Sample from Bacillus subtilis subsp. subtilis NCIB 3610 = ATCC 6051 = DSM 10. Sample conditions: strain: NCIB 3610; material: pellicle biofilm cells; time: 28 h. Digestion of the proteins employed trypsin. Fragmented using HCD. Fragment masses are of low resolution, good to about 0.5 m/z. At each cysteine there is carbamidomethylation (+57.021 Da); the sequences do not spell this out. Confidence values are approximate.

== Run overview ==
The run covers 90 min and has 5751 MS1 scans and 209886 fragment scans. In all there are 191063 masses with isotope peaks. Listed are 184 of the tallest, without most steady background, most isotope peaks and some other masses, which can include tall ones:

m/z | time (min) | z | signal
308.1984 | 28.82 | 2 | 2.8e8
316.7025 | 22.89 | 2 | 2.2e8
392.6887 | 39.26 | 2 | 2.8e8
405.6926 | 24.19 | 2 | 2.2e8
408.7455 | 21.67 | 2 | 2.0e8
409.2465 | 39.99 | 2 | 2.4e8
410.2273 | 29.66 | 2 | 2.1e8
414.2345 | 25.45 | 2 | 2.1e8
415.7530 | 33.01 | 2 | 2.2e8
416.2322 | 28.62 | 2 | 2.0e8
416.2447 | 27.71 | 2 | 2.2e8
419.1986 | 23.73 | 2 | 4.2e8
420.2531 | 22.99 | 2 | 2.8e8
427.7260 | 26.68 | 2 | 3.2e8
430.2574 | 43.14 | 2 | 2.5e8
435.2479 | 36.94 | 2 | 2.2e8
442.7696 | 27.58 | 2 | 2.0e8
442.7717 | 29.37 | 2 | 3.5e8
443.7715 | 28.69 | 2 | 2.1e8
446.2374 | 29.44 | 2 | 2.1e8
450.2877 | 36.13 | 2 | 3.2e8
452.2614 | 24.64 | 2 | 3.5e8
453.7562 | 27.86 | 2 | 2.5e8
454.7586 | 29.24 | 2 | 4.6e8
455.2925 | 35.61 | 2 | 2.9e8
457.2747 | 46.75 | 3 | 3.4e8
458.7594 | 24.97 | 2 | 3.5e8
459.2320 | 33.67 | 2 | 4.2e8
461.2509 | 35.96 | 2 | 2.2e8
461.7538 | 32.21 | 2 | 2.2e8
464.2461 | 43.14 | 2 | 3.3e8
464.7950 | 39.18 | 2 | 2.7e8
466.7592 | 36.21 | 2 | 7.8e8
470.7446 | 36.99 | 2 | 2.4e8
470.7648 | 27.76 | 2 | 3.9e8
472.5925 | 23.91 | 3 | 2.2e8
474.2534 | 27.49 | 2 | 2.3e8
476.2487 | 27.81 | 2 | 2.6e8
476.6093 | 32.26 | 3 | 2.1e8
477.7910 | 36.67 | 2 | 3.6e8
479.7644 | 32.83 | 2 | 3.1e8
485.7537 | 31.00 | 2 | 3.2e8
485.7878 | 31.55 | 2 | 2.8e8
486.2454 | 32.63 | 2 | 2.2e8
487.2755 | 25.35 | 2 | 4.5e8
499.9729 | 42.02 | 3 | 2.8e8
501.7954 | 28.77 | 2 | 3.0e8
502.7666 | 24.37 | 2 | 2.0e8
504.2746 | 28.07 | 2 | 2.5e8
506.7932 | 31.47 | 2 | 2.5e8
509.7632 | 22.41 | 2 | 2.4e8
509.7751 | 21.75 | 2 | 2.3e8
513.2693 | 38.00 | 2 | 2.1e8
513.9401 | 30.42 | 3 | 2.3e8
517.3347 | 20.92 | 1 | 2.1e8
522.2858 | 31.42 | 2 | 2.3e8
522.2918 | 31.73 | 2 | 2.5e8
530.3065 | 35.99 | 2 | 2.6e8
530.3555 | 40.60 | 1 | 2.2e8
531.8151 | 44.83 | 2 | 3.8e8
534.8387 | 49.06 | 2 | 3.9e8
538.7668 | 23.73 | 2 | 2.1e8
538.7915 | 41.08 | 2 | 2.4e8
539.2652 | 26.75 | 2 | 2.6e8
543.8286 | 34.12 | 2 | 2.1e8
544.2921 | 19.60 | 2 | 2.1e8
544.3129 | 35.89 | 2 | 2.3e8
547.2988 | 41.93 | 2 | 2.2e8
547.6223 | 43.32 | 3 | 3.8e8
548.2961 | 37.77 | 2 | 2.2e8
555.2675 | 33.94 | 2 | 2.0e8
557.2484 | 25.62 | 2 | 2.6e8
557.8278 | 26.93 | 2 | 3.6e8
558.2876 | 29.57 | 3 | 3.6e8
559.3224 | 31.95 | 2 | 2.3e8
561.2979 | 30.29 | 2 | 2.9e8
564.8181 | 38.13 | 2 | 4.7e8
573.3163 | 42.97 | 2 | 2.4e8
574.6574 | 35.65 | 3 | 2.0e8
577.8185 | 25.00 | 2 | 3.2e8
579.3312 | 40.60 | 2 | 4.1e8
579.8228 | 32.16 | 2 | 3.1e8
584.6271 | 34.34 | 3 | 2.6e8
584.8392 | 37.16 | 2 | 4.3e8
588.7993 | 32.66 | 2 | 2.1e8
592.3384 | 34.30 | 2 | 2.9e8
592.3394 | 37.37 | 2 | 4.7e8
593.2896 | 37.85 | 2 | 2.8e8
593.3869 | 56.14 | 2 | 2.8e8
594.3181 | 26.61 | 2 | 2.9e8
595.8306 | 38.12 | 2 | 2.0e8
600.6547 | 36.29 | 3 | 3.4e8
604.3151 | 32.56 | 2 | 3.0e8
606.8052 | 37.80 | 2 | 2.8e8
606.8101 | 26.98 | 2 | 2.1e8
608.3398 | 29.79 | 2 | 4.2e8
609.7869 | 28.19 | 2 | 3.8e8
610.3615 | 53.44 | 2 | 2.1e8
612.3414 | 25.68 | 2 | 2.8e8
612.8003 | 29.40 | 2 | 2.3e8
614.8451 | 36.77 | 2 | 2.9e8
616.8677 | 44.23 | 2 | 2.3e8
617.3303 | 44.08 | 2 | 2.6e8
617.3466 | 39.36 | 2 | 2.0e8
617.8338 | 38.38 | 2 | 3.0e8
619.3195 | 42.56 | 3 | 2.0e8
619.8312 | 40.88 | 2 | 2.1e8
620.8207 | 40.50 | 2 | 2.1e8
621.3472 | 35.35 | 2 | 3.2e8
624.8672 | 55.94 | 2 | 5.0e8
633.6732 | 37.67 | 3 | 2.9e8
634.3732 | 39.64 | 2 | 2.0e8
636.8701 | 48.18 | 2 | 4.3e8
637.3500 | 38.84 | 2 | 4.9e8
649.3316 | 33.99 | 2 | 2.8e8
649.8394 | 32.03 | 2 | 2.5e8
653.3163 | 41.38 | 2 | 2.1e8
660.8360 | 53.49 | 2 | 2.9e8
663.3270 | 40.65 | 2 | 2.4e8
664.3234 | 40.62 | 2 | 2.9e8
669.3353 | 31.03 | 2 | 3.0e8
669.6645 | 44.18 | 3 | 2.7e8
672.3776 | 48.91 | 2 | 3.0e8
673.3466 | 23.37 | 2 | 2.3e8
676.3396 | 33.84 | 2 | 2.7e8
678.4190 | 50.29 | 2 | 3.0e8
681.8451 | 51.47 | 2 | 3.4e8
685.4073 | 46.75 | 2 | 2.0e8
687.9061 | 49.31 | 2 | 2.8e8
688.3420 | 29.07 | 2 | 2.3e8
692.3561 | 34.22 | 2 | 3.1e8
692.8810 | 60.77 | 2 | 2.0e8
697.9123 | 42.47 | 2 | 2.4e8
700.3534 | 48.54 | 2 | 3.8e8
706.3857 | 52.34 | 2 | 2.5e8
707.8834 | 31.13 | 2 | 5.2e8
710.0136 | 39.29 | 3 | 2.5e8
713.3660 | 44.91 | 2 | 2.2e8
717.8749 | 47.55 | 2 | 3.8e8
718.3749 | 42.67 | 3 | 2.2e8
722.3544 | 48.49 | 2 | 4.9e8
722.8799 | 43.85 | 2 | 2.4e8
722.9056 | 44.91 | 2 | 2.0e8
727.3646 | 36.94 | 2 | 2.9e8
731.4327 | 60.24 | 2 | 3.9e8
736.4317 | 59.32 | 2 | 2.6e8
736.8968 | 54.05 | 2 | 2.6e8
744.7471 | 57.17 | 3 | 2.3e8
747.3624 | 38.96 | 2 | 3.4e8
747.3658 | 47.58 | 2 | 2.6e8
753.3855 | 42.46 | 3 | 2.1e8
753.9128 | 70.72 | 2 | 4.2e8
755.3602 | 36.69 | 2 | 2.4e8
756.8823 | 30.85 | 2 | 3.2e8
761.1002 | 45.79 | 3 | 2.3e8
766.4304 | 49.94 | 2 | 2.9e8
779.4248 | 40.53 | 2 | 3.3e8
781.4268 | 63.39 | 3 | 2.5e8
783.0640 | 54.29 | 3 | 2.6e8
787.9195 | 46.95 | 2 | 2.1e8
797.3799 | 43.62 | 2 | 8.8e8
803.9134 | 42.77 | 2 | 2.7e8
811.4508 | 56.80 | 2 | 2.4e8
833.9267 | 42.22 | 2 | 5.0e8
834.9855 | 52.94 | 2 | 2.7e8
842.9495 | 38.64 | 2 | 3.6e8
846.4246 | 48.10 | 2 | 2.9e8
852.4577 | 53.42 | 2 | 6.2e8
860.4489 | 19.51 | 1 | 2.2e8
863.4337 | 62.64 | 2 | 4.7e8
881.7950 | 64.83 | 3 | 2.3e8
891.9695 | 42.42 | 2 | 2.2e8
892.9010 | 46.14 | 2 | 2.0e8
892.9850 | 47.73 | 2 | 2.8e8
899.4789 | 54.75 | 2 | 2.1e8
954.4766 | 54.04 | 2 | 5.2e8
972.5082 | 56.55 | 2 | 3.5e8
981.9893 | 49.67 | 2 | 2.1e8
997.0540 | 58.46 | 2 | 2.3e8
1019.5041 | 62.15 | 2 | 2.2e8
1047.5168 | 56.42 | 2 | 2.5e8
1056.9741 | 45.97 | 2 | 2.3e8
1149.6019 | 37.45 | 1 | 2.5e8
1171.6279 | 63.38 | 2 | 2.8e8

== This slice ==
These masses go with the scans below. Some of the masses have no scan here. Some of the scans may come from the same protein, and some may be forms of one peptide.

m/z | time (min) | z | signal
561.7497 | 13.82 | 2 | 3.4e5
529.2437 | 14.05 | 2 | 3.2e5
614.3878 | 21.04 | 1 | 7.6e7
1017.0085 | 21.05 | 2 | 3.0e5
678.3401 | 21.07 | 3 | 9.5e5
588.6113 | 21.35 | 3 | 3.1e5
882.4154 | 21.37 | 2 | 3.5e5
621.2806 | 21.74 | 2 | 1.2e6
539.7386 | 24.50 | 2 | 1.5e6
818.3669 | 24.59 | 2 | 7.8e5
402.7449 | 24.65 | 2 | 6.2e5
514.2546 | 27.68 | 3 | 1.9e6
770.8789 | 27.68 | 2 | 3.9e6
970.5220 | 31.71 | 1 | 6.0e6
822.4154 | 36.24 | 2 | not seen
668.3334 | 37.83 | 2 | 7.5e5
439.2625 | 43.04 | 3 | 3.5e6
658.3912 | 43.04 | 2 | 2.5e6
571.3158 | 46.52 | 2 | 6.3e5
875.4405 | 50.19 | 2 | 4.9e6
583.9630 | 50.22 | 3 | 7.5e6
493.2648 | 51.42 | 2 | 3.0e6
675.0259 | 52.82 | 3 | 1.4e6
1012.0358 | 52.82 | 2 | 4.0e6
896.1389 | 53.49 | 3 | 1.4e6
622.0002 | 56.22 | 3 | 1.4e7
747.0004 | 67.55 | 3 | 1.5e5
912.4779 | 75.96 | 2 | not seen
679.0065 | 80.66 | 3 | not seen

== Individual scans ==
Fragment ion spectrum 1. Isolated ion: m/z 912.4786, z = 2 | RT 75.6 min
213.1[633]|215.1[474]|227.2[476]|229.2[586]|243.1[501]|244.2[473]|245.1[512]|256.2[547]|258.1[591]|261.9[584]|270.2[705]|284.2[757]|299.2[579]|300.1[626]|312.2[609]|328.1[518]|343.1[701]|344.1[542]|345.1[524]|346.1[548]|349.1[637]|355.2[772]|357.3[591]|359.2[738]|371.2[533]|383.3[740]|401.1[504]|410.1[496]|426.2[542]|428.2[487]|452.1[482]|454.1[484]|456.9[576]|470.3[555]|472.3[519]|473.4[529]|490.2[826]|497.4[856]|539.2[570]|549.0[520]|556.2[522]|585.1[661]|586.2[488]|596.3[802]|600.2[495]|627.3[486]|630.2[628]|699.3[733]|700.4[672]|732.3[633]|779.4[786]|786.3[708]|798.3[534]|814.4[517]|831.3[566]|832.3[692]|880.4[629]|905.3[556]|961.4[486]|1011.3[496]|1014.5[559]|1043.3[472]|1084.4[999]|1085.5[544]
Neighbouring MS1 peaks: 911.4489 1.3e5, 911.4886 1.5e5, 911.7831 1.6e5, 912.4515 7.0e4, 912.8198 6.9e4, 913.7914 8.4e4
Identified fragments: [(585.1, "y(5)"), (814.4, "y(7)"), (732.3, "b(6)")]
Candidates, best first:
1) QYKQIADYNDKGRPK (40%)

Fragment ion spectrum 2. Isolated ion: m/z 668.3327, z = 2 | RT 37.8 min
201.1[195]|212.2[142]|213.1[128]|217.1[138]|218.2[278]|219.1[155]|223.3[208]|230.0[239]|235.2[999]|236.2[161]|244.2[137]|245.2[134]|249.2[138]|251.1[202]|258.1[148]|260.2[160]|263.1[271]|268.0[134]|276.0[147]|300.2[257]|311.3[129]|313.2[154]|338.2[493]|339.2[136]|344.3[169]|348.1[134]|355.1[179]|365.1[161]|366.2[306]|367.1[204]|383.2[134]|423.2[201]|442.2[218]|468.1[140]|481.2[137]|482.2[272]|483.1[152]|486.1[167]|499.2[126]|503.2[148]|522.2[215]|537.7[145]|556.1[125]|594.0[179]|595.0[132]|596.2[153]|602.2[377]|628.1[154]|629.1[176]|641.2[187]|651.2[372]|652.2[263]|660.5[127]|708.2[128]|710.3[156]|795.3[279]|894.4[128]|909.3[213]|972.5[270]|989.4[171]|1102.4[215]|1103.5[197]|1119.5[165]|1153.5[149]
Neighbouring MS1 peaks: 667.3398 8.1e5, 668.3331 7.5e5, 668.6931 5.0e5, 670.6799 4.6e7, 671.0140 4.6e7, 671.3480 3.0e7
Identified fragments: [(218.2, "y(2)"), (365.1, "y(3)"), (708.2, "y(6)"), (423.2, "y(7)^2+"), (263.1, "b(2)"), (628.1, "b(5)"), (235.2, "a(2)"), (348.1, "a(3) or y(3)-NH3")]
Candidates, best first:
1) VYLDHIDDFKA (98%)

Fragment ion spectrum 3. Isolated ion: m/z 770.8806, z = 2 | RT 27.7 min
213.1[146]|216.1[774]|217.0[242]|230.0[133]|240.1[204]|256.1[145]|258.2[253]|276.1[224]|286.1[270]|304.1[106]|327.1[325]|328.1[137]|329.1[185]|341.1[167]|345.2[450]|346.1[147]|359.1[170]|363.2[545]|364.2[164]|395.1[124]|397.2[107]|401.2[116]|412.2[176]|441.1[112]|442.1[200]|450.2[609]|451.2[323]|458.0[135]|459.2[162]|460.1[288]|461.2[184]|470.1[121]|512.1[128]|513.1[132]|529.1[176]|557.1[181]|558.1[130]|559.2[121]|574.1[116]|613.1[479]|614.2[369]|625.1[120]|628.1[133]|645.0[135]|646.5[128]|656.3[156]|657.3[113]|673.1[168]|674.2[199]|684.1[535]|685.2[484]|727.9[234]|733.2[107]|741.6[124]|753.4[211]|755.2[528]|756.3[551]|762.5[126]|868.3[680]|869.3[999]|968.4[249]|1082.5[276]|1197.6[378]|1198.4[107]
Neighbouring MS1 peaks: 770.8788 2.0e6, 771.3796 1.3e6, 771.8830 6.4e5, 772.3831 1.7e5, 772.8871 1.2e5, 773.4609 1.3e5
Identified fragments: [(276.1, "y(2)"), (363.2, "y(3)"), (450.2, "y(4)"), (613.1, "y(5)"), (684.1, "y(6)"), (755.2, "y(7)"), (868.3, "y(8)"), (216.1, "b(2)"), (345.2, "b(3)"), (460.1, "b(4)"), (574.1, "b(5)"), (673.1, "b(6)"), (258.2, "y(2)-H2O"), (327.1, "b(3)-H2O"), (442.1, "b(4)-H2O"), (557.1, "b(5)-NH3"), (656.3, "b(6)-NH3"), (364.2, "y(3) M+1")]
Candidates, best first:
1) SKEDNVLAAYSSEK (99%)

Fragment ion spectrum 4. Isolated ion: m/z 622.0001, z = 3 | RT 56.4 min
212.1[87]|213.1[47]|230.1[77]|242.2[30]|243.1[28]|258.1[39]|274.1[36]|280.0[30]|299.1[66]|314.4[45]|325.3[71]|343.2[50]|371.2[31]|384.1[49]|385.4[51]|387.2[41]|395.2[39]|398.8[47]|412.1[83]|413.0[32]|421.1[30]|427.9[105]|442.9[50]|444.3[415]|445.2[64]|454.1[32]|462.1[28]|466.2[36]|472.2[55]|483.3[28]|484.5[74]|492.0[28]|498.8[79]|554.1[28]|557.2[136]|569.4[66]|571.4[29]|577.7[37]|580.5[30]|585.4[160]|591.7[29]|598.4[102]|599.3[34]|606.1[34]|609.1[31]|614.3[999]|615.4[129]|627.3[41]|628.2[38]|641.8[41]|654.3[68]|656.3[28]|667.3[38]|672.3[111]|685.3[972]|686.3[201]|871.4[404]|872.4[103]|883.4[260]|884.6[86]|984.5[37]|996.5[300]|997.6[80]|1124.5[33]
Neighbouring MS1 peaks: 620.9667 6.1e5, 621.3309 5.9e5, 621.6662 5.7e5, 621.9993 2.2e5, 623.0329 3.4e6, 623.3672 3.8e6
Identified fragments: no assignments
Candidates, best first: not identified

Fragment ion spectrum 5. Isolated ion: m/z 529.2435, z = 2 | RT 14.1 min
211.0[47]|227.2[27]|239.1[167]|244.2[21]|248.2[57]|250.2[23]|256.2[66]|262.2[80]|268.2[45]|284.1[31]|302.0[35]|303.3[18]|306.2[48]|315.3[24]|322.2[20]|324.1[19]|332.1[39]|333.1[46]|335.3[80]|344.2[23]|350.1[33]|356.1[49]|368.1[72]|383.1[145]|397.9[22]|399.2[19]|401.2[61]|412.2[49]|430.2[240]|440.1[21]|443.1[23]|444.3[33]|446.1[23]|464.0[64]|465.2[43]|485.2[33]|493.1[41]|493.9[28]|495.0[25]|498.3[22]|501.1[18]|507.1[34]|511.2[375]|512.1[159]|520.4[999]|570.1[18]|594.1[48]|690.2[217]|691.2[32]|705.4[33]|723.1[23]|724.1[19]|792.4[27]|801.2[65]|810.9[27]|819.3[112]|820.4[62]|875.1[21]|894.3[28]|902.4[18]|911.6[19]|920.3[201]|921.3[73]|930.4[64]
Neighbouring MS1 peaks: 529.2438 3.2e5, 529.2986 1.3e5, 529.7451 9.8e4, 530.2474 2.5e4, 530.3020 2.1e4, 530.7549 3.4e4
Identified fragments: [(248.2, "y(2)"), (335.3, "y(3)"), (690.2, "y(6)"), (819.3, "y(7)"), (920.3, "y(8)"), (239.1, "b(2)"), (368.1, "b(3)"), (594.1, "b(5)"), (723.1, "b(6)"), (446.1, "y(4)-H2O"), (801.2, "y(7)-H2O"), (350.1, "b(3)-H2O"), (211.0, "a(2)"), (520.4, "prec-H2O^2+"), (691.2, "y(6) M+1"), (820.4, "y(7) M+1"), (921.3, "y(8) M+1")]
Candidates, best first:
1) HTEPEESTK (99%)

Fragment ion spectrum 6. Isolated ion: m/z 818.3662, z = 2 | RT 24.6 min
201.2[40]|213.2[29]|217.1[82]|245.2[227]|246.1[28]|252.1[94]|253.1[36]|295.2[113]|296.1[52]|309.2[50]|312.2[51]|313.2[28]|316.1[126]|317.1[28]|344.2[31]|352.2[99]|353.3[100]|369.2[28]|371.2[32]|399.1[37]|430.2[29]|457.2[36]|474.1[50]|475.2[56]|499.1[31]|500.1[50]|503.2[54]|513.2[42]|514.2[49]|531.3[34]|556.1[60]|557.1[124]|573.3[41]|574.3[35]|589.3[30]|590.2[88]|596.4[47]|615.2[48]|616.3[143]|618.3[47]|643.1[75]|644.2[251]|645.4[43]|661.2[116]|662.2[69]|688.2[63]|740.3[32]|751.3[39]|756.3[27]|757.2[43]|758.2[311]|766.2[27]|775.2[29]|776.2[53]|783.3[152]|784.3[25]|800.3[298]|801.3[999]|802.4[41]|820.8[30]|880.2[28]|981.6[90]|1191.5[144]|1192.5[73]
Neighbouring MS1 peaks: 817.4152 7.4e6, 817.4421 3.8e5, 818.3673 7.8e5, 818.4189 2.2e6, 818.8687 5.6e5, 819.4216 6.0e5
Identified fragments: [(751.3, "y(7)"), (981.6, "y(9)"), (1191.5, "y(11)"), (596.4, "y(11)^2+"), (661.2, "y(12)^2+"), (245.2, "b(2)"), (316.1, "b(3)"), (756.3, "b(7)"), (217.1, "a(2)"), (514.2, "a(5)"), (1192.5, "y(11) M+1")]
Candidates, best first:
1) DEAEPITESEESATK (90%)

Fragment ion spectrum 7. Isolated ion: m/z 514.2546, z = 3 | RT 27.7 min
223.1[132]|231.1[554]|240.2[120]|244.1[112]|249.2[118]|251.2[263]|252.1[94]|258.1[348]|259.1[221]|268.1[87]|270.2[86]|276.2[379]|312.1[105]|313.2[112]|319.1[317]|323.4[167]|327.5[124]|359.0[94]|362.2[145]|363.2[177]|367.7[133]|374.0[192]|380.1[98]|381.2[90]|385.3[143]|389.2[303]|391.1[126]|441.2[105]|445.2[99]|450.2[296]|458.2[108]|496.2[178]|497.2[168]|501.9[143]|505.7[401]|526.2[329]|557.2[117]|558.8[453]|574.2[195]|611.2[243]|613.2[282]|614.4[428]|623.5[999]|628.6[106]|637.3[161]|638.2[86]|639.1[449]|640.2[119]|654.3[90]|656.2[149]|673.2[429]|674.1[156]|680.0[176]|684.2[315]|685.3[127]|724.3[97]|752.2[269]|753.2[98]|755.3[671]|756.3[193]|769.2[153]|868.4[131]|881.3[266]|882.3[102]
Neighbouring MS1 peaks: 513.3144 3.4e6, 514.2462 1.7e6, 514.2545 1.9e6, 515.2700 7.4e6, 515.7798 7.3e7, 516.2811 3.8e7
The same neutral mass as scan 3, in a different charge state and at about the same time. The peaks in common include scan 3's b(6), y(2), y(3), y(4), y(5), y(6), y(7) and y(8).
Identified fragments: [(276.2, "y(2)"), (363.2, "y(3)"), (450.2, "y(4)"), (613.2, "y(5)"), (684.2, "y(6)"), (755.3, "y(7)"), (868.4, "y(8)"), (231.1, "b(4)^2+"), (574.2, "b(5)"), (673.2, "b(6)"), (557.2, "b(5)-NH3"), (656.2, "b(6)-NH3"), (674.1, "b(6) M+1"), (685.3, "y(6) M+1"), (756.3, "y(7) M+1")]
Candidates, best first:
1) SKEDNVLAAYSSEK (99%)

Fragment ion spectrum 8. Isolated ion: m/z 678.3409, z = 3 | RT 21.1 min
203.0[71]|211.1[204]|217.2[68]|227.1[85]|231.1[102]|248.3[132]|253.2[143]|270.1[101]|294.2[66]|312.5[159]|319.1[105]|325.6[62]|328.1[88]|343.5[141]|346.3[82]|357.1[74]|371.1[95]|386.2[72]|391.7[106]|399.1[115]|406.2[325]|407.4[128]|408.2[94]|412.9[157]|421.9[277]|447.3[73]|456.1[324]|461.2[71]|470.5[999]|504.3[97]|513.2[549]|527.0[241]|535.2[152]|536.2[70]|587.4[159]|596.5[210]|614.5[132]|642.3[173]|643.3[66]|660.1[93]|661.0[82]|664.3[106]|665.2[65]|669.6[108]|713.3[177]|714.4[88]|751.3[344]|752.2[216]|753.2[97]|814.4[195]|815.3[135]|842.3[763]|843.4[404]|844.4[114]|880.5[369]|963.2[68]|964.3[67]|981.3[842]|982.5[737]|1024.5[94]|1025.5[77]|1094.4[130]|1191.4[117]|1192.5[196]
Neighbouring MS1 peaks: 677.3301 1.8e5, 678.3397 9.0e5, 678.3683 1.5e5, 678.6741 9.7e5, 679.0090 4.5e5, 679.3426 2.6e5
Against scan 6, this peptide measures about 397.28 Da heavier. Shared peaks include scan 6's y(7), y(9), y(11) and y(11)^2+. Shifted by that mass: that scan's b(2) to 642.3 (b(5) here), b(3) to 713.3 (b(6) here).
Identified fragments: [(319.1, "y(3)"), (406.2, "y(4)"), (535.2, "y(5)"), (664.3, "y(6)"), (751.3, "y(7)"), (880.5, "y(8)"), (981.3, "y(9)"), (1094.4, "y(10)"), (1191.4, "y(11)"), (596.5, "y(11)^2+"), (270.1, "b(2)"), (513.2, "b(4)"), (642.3, "b(5)"), (713.3, "b(6)"), (357.1, "b(6)^2+"), (842.3, "b(7)"), (421.9, "b(7)^2+"), (470.5, "b(8)^2+"), (527.0, "b(9)^2+"), (814.4, "b(14)^2+ or a(7)"), (536.2, "y(5) M+1"), (643.3, "b(5) M+1"), (714.4, "b(6) M+1"), (752.2, "y(7) M+1"), (843.4, "b(7) M+1")]
Candidates, best first:
1) IRKDEAEPITESEESATK (99%)

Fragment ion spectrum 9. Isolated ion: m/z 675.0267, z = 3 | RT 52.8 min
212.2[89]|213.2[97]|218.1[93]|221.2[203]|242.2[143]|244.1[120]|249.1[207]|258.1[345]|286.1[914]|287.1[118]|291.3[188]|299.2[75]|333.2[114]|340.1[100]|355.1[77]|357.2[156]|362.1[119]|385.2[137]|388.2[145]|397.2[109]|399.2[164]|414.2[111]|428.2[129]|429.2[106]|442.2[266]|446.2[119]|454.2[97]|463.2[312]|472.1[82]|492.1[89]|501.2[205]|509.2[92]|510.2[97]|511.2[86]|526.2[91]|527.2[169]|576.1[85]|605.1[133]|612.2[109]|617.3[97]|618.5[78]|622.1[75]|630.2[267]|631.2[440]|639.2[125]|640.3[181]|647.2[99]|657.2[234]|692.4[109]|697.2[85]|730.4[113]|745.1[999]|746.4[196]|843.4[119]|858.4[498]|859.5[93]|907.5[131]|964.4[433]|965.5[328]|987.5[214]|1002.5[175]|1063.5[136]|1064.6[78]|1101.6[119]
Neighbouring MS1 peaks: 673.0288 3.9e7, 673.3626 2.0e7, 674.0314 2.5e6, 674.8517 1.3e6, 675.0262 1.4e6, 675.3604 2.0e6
Identified fragments: [(388.2, "y(3)"), (501.2, "y(4)"), (630.2, "y(5)"), (858.4, "y(7)"), (987.5, "y(8)"), (692.4, "y(12)^2+"), (286.1, "b(2)"), (399.2, "b(3)"), (527.2, "b(4)"), (640.3, "b(5)"), (258.1, "a(2)"), (859.5, "y(7) M+1")]
Candidates, best first:
1) VWLQLGPNQEIDELNVR (99%)

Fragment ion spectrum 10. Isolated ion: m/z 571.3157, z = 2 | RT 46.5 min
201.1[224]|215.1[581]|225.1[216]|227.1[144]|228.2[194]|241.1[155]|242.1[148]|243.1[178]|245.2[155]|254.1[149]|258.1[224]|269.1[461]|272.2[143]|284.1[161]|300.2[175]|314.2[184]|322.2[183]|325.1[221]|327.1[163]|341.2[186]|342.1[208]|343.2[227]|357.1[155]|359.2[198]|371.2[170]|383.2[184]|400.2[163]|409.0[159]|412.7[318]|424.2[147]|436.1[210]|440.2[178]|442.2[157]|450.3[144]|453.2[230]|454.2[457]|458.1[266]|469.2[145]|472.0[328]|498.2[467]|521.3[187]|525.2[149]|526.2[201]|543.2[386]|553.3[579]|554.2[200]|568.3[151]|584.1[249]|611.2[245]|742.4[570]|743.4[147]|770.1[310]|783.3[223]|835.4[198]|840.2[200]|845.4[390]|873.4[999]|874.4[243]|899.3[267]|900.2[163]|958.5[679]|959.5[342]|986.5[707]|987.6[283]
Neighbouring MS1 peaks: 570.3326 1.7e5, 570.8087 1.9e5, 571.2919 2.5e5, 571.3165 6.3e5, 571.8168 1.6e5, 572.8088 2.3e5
Identified fragments: [(269.1, "y(2)"), (400.2, "y(3)"), (383.2, "b(3)"), (498.2, "b(4)"), (742.4, "b(6)"), (873.4, "b(7)"), (986.5, "b(8)"), (743.4, "b(6) M+1"), (874.4, "b(7) M+1"), (987.6, "b(8) M+1")]
Candidates, best first:
1) RLIDIMMIH (99%)

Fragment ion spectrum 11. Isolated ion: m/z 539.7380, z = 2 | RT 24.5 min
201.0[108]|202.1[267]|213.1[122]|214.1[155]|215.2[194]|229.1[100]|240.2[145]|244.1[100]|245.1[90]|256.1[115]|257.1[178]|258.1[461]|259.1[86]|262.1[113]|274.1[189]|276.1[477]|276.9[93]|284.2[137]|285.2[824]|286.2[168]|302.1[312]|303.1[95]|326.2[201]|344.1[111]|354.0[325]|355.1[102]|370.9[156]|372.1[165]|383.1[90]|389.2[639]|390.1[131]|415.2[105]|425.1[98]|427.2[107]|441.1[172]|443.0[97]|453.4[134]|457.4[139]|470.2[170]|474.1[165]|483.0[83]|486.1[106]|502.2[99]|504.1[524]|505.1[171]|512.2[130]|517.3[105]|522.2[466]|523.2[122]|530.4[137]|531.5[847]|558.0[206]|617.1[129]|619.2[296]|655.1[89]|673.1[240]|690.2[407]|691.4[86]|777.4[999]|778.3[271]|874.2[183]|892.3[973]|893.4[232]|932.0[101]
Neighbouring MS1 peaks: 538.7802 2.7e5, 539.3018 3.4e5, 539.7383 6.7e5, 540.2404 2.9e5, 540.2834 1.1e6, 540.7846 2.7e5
Identified fragments: [(276.1, "y(2)"), (504.1, "y(4)"), (619.2, "y(5)"), (690.2, "y(6)"), (777.4, "y(7)"), (892.3, "y(8)"), (302.1, "b(2)"), (274.1, "a(2)"), (389.2, "y(3) or b(3)"), (505.1, "y(4) M+1"), (691.4, "y(6) M+1"), (778.3, "y(7) M+1"), (893.4, "y(8) M+1")]
Candidates, best first:
1) WDSADDIEK (99%)

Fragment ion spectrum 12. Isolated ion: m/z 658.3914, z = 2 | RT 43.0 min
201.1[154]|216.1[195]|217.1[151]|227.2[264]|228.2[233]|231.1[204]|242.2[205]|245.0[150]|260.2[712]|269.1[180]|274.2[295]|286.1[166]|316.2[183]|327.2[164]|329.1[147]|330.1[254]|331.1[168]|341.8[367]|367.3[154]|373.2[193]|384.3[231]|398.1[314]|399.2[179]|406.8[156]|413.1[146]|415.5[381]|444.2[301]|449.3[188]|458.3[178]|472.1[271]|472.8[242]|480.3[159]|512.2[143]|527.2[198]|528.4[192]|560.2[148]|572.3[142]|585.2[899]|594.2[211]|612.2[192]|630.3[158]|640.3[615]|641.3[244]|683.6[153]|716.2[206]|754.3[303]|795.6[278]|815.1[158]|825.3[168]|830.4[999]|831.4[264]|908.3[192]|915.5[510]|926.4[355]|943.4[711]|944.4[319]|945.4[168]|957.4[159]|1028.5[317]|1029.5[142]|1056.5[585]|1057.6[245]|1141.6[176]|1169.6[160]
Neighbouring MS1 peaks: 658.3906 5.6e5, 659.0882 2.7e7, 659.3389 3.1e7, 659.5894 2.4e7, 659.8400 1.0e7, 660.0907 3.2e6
Identified fragments: [(260.2, "y(2)"), (373.2, "y(3)"), (286.1, "b(2)"), (449.3, "b(3)"), (716.2, "b(6)"), (830.4, "b(7)"), (943.4, "b(8)"), (1056.5, "b(9)"), (1169.6, "b(10)"), (242.2, "y(2)-H2O"), (269.1, "b(2)-NH3"), (585.2, "b(5)-H2O or b(10)^2+"), (831.4, "b(7) M+1"), (944.4, "b(8) M+1"), (1057.6, "b(9) M+1")]
Candidates, best first:
1) ERYPGLNIILK (85%)
2) KLMQDQAKLLK (10%)

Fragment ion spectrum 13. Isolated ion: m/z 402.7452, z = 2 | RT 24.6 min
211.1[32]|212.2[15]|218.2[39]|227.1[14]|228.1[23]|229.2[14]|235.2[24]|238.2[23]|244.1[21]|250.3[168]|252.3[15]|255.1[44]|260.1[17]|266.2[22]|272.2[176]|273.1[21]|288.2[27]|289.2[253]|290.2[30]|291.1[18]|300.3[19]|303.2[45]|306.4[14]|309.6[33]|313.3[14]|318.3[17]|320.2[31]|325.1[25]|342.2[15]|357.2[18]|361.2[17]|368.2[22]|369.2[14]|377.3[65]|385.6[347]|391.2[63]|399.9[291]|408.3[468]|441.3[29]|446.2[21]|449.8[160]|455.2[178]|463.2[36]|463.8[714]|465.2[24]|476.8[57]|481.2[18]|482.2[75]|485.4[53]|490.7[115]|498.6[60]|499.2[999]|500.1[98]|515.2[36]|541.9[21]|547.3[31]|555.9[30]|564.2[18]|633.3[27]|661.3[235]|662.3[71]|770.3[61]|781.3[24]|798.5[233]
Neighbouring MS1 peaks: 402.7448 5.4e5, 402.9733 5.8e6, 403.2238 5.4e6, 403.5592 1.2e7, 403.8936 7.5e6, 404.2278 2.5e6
Identified fragments: no assignments
Candidates, best first: not identified

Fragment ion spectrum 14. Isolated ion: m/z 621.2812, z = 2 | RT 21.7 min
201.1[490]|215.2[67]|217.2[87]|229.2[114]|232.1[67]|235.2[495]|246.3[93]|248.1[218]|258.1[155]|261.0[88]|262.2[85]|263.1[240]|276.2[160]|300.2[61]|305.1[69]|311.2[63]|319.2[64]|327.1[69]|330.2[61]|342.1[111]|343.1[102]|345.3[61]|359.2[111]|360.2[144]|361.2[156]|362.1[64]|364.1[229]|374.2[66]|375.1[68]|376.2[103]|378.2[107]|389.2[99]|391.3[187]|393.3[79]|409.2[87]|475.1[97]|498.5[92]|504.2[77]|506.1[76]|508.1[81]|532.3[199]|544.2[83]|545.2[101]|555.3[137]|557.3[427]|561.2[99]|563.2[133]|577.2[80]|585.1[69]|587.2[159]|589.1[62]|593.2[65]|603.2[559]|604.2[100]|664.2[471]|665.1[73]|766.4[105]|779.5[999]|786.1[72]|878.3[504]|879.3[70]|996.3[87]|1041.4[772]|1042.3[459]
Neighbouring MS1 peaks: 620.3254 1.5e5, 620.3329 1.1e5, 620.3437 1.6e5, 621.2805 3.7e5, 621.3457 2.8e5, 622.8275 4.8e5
Identified fragments: [(276.2, "y(2)"), (391.3, "y(3)"), (506.1, "y(4)"), (563.2, "y(5)"), (664.2, "y(6)"), (878.3, "y(8)"), (1041.4, "y(9)"), (201.1, "b(2)"), (364.1, "b(3)"), (258.1, "y(2)-H2O"), (374.2, "y(3)-NH3"), (665.1, "y(6) M+1"), (879.3, "y(8) M+1"), (1042.3, "y(9) M+1")]
Candidates, best first:
1) TVYVDTGDDEK (99%)

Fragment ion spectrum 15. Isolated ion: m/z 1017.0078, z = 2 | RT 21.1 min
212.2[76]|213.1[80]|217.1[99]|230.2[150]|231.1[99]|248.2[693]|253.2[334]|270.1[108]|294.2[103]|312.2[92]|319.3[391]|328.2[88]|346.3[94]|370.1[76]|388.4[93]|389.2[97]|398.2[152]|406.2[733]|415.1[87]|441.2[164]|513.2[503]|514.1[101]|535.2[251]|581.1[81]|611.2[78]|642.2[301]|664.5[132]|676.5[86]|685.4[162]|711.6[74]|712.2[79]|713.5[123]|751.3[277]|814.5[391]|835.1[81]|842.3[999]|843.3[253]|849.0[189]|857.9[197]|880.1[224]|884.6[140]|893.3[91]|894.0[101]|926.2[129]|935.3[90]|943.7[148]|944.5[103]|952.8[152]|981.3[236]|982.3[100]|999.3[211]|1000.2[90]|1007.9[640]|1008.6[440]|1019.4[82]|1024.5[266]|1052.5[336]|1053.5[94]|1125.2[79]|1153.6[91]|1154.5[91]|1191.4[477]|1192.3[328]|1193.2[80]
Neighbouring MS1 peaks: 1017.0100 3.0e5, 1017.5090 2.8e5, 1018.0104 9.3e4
The same neutral mass as scan 8, at another charge and at about the same time. Recurring here: that scan's b(4), b(5), b(7), y(4), y(5), y(7), y(9) and y(11).
Identified fragments: [(248.2, "y(2)"), (406.2, "y(4)"), (535.2, "y(5)"), (751.3, "y(7)"), (981.3, "y(9)"), (1191.4, "y(11)"), (270.1, "b(2)"), (398.2, "b(3)"), (513.2, "b(4)"), (642.2, "b(5)"), (842.3, "b(7)"), (1052.5, "b(9)"), (1153.6, "b(10)"), (814.5, "b(14)^2+"), (893.3, "b(16)^2+"), (370.1, "a(3)"), (1024.5, "a(9)"), (685.4, "b(12)^2+ or a(6)"), (1007.9, "prec-H2O^2+"), (514.1, "b(4) M+1"), (843.3, "b(7) M+1"), (982.3, "y(9) M+1"), (1053.5, "b(9) M+1"), (1192.3, "y(11) M+1")]
Candidates, best first:
1) IRKDEAEPITESEESATK (99%)

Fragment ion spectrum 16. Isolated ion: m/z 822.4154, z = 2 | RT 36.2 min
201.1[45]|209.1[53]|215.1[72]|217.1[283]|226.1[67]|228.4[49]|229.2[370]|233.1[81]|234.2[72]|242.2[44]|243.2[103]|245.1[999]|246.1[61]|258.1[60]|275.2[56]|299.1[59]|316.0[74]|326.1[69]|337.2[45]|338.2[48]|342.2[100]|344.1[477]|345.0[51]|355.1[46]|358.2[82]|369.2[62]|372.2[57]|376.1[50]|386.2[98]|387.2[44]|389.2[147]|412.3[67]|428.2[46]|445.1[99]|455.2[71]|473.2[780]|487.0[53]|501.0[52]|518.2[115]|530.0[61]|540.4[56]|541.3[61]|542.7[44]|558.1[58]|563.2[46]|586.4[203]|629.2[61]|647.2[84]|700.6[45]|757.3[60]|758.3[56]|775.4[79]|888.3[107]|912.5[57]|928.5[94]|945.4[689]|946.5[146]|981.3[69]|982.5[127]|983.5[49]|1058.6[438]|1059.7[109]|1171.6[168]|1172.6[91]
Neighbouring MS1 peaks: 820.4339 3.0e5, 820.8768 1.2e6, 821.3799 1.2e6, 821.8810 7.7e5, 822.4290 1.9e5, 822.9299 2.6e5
Identified fragments: no assignments
Candidates, best first: no reliable match

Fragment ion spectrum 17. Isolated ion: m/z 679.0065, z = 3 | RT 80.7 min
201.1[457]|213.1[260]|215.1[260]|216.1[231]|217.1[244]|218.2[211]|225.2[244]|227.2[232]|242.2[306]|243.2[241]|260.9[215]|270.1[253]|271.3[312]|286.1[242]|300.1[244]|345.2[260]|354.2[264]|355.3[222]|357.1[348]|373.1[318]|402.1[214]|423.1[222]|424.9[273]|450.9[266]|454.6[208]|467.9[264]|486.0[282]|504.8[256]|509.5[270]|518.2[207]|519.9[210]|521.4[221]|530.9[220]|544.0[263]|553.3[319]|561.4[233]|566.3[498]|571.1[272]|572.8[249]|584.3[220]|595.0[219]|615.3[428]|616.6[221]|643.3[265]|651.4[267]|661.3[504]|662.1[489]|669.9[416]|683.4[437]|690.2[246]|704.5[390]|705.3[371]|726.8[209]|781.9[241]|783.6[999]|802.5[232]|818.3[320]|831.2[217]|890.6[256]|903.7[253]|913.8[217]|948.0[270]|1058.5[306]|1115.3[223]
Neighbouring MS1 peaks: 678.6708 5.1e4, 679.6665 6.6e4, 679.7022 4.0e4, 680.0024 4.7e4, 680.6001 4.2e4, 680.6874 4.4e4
Identified fragments: no assignments
Candidates, best first: no peptide assigned

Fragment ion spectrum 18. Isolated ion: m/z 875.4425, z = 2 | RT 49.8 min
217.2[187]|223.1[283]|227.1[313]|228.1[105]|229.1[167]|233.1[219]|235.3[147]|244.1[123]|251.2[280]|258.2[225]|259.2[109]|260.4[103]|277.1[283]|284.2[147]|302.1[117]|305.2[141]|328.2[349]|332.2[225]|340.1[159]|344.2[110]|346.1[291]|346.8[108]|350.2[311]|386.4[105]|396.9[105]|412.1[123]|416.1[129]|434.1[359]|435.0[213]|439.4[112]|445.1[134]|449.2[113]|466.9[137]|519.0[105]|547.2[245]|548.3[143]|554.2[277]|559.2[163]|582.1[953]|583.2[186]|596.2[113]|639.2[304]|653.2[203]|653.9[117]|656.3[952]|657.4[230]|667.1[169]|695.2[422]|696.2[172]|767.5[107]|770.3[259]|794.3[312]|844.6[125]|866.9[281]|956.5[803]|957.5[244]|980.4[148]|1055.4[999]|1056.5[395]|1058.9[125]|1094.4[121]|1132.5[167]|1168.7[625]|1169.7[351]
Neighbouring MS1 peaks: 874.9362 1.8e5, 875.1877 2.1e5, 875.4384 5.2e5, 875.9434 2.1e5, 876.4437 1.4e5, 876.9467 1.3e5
Identified fragments: [(559.2, "y(4)"), (656.3, "y(5)"), (770.3, "y(6)"), (956.5, "y(7)"), (1055.4, "y(8)"), (1168.7, "y(9)"), (767.5, "y(12)^2+"), (217.2, "b(2)"), (346.1, "b(3)"), (445.1, "b(4)"), (582.1, "b(5)"), (695.2, "b(6)"), (794.3, "b(7)"), (980.4, "b(8)"), (1094.4, "b(9)"), (328.2, "b(3)-H2O"), (554.2, "a(5)"), (583.2, "b(5) M+1"), (657.4, "y(5) M+1"), (696.2, "b(6) M+1"), (957.5, "y(7) M+1"), (1056.5, "y(8) M+1"), (1169.7, "y(9) M+1")]
Candidates, best first:
1) DTEVHIVWNPPWTR (99%)

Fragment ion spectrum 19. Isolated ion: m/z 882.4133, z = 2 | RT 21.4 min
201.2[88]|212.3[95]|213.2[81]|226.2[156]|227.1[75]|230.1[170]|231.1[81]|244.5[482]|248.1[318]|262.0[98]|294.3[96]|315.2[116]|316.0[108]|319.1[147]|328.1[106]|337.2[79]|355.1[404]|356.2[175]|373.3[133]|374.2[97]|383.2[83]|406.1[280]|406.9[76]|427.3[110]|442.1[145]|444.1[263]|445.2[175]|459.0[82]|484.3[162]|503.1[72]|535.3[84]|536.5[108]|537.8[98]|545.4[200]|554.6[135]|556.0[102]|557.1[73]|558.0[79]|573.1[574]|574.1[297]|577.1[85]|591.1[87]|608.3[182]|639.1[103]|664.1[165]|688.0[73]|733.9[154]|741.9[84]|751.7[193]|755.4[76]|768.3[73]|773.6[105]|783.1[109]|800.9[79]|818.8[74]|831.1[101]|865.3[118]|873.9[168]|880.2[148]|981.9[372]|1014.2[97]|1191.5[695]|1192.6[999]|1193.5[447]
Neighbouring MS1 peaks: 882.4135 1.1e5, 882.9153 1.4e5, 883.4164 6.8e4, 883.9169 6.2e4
Relative to scan 6, the neutral mass is about 128.09 Da heavier. The peaks in common include scan 6's y(11). Moved by the same mass: that scan's b(2) to 373.3 (b(3) here), b(3) to 444.1 (b(4) here).
Identified fragments: [(248.1, "y(2)"), (319.1, "y(3)"), (406.1, "y(4)"), (535.3, "y(5)"), (664.1, "y(6)"), (880.2, "y(8)"), (1191.5, "y(11)"), (818.8, "y(15)^2+"), (373.3, "b(3)"), (444.1, "b(4)"), (573.1, "b(5)"), (783.1, "b(7)"), (230.1, "y(2)-H2O"), (226.2, "b(2)-H2O"), (355.1, "b(3)-H2O"), (556.0, "b(5)-NH3"), (755.4, "a(7)")]
Candidates, best first:
1) KDEAEPITESEESATK (99%)

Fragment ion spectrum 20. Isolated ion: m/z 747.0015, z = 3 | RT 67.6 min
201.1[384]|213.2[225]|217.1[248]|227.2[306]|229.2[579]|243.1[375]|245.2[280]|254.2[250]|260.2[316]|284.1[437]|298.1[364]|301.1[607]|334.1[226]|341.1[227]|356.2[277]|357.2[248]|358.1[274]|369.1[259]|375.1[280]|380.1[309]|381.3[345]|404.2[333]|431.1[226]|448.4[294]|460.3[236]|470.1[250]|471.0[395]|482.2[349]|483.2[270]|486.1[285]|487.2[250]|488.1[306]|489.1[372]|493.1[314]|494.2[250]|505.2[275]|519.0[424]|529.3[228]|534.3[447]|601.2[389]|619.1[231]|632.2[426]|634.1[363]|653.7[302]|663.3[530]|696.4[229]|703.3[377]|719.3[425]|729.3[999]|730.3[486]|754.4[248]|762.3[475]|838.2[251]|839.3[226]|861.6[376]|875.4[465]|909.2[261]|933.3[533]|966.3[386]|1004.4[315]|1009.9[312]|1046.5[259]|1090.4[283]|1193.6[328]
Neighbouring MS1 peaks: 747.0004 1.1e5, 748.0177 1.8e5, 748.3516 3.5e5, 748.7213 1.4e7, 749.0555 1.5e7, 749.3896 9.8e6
Identified fragments: [(909.2, "y(8)"), (966.3, "y(9)"), (619.1, "y(12)^2+"), (933.3, "y(18)^2+"), (217.1, "b(2)"), (488.1, "b(5)"), (1046.5, "b(21)^2+"), (448.4, "y(4)-H2O"), (470.1, "b(5)-H2O"), (460.3, "a(5)"), (334.1, "y(3)-NH3 or y(6)^2+"), (601.2, "b(6) or b(12)^2+")]
Candidates, best first:
1) SEVGDLGETLAEAGNEAEDFGK at M+1 (40%)
2) SEVGDLGETLAEAGN(deam)EAEDFGK (10%)

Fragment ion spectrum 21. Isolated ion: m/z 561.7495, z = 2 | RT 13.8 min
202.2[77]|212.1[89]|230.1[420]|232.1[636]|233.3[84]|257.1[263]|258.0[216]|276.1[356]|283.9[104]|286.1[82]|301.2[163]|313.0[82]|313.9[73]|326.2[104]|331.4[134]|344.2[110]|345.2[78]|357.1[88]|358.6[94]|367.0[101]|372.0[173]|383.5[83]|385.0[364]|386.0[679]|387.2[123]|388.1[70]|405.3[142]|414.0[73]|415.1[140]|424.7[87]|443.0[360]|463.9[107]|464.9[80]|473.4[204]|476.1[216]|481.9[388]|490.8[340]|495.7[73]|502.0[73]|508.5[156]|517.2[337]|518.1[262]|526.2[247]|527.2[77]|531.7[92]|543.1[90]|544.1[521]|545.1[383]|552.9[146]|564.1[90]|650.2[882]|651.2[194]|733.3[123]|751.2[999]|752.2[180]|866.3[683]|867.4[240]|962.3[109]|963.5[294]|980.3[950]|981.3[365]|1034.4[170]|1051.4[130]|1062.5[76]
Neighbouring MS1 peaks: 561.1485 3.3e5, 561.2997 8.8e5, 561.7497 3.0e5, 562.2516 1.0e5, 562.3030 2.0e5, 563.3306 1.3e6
Identified fragments: [(276.1, "y(2)"), (405.3, "y(3)"), (476.1, "y(4)"), (650.2, "y(6)"), (751.2, "y(7)"), (866.3, "y(8)"), (980.3, "y(9)"), (490.8, "y(9)^2+"), (1051.4, "y(10)"), (526.2, "y(10)^2+"), (257.1, "b(3)"), (372.0, "b(4)"), (733.3, "y(7)-H2O"), (962.3, "y(9)-H2O"), (1034.4, "y(10)-NH3"), (543.1, "b(6)-NH3"), (344.2, "a(4)"), (552.9, "prec-H2O^2+"), (651.2, "y(6) M+1"), (752.2, "y(7) M+1"), (867.4, "y(8) M+1"), (981.3, "y(9) M+1")]
Candidates, best first:
1) AANDTSSAEEK (99%)

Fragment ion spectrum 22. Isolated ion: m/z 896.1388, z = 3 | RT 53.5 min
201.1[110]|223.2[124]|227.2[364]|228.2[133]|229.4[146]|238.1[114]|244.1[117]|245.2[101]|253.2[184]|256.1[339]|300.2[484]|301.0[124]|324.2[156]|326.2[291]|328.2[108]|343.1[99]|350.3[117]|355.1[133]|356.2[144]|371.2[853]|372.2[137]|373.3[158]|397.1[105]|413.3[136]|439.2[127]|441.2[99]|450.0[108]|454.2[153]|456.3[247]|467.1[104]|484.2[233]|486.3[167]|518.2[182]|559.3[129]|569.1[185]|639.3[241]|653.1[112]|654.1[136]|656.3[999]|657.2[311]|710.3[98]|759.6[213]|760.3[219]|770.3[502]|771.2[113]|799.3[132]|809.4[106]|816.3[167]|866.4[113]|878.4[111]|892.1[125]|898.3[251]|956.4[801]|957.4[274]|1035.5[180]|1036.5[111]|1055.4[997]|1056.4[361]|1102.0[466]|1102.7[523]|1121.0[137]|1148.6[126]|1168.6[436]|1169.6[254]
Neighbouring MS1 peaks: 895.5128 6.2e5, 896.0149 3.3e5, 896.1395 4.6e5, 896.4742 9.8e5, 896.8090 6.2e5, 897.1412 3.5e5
Compared with scan 18, this peptide measures about 936.52 Da heavier. Recurring here: that scan's y(4), y(5), y(6), y(7), y(8) and y(9).
Identified fragments: [(559.3, "y(4)"), (656.3, "y(5)"), (770.3, "y(6)"), (956.4, "y(7)"), (1055.4, "y(8)"), (1168.6, "y(9)"), (1102.0, "y(18)^2+"), (256.1, "b(3)"), (371.2, "b(4)"), (484.2, "b(5)"), (710.3, "b(7)"), (809.4, "b(8)"), (639.3, "y(5)-NH3"), (238.1, "b(3)-H2O"), (1035.5, "b(10)-NH3"), (343.1, "a(4)"), (456.3, "a(5)"), (372.2, "b(4) M+1"), (657.2, "y(5) M+1"), (771.2, "y(6) M+1"), (957.4, "y(7) M+1"), (1036.5, "b(10)-NH3 M+1"), (1056.4, "y(8) M+1"), (1169.6, "y(9) M+1")]
Candidates, best first:
1) ALADLPEVKDTEVHIVWNPPWTR (99%)

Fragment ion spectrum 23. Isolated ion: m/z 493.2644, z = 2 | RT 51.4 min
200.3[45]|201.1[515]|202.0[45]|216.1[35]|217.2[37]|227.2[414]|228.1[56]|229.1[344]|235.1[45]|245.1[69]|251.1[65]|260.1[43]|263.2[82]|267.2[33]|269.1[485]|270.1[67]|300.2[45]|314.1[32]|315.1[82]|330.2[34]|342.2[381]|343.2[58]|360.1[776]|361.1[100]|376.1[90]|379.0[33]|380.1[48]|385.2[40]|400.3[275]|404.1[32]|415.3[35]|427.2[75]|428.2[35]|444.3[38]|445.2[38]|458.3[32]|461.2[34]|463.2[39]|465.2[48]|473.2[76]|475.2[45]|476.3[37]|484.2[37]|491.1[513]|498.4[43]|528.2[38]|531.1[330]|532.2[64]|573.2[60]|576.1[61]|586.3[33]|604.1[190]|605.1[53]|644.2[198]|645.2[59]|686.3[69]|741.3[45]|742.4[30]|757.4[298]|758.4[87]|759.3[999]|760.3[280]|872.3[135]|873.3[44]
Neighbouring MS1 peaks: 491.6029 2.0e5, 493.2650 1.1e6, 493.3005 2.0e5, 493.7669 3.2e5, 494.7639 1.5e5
Against scan 10, this peptide measures about 156.10 Da lighter. Shared peaks include that scan's y(2) and y(3). Moved by the same mass: scan 10's b(3) to 227.2 (b(2) here), b(4) to 342.2 (b(3) here), b(6) to 586.3 (b(5) here).
Identified fragments: [(269.1, "y(2)"), (400.3, "y(3)"), (531.1, "y(4)"), (644.2, "y(5)"), (759.3, "y(6)"), (872.3, "y(7)"), (227.2, "b(2)"), (342.2, "b(3)"), (586.3, "b(5)"), (251.1, "y(2)-H2O"), (741.3, "y(6)-H2O"), (314.1, "a(3)"), (427.2, "a(4)"), (532.2, "y(4) M+1"), (645.2, "y(5) M+1"), (760.3, "y(6) M+1"), (873.3, "y(7) M+1")]
Candidates, best first:
1) LIDIMMIH (99%)

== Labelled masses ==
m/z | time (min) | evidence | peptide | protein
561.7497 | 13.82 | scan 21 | AANDTSSAEEK | ydeJ
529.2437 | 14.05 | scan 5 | HTEPEESTK | ydeJ
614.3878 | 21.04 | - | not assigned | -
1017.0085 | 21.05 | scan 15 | IRKDEAEPITESEESATK | ydeJ
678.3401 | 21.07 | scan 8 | IRKDEAEPITESEESATK | ydeJ
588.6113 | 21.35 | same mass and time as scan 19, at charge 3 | KDEAEPITESEESATK | ydeJ
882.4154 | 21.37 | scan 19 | KDEAEPITESEESATK | ydeJ
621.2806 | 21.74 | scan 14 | TVYVDTGDDEK | ydeJ
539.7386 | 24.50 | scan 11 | WDSADDIEK | ydeJ
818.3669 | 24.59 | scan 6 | DEAEPITESEESATK | ydeJ
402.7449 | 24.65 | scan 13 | not assigned | -
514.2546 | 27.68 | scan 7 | SKEDNVLAAYSSEK | ydeJ
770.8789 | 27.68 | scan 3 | SKEDNVLAAYSSEK | ydeJ
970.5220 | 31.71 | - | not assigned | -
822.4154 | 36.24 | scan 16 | not assigned | -
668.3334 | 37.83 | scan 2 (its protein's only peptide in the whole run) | VYLDHIDDFKA | ynaJ (rests on one peptide)
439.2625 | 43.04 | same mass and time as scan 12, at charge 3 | ERYPGLNIILK | cysH
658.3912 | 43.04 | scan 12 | ERYPGLNIILK | cysH
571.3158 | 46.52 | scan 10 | RLIDIMMIH | ydeJ
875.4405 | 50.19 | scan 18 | DTEVHIVWNPPWTR | yitW
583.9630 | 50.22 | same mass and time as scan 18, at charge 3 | DTEVHIVWNPPWTR | yitW
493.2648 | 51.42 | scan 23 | LIDIMMIH | ydeJ
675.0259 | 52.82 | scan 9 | VWLQLGPNQEIDELNVR | ydeJ
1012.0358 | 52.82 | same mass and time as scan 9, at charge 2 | VWLQLGPNQEIDELNVR | ydeJ
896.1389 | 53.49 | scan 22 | ALADLPEVKDTEVHIVWNPPWTR | yitW
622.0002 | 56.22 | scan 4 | not assigned | -
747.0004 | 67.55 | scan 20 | SEVGDLGETLAEAGNEAEDFGK at M+1 (only a guess) | Phage tail tape measure protein (A0AAP1E3Z5), if the peptide is right
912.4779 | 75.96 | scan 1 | QYKQIADYNDKGRPK (only a guess) | Phage tail tape measure protein (A0AAP1E3Z5), if the peptide is right
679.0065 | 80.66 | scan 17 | not assigned | -

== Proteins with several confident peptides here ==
- Scans 3, 5, 6, 7, 8, 9, 10, 11, 14, 15, 19, 21 and 23: 11 peptides of Uncharacterized lipoprotein YdeJ (ydeJ, P96667). These scans cover residues 47-98, 104-120, 174-182, 198-208 and 211-219 of its 219 residues.
- Scans 18 and 22: 2 peptides of Fe-S protein maturation auxiliary factor YitW (yitW, P70949). These scans cover residues 66-88 of its 102 residues.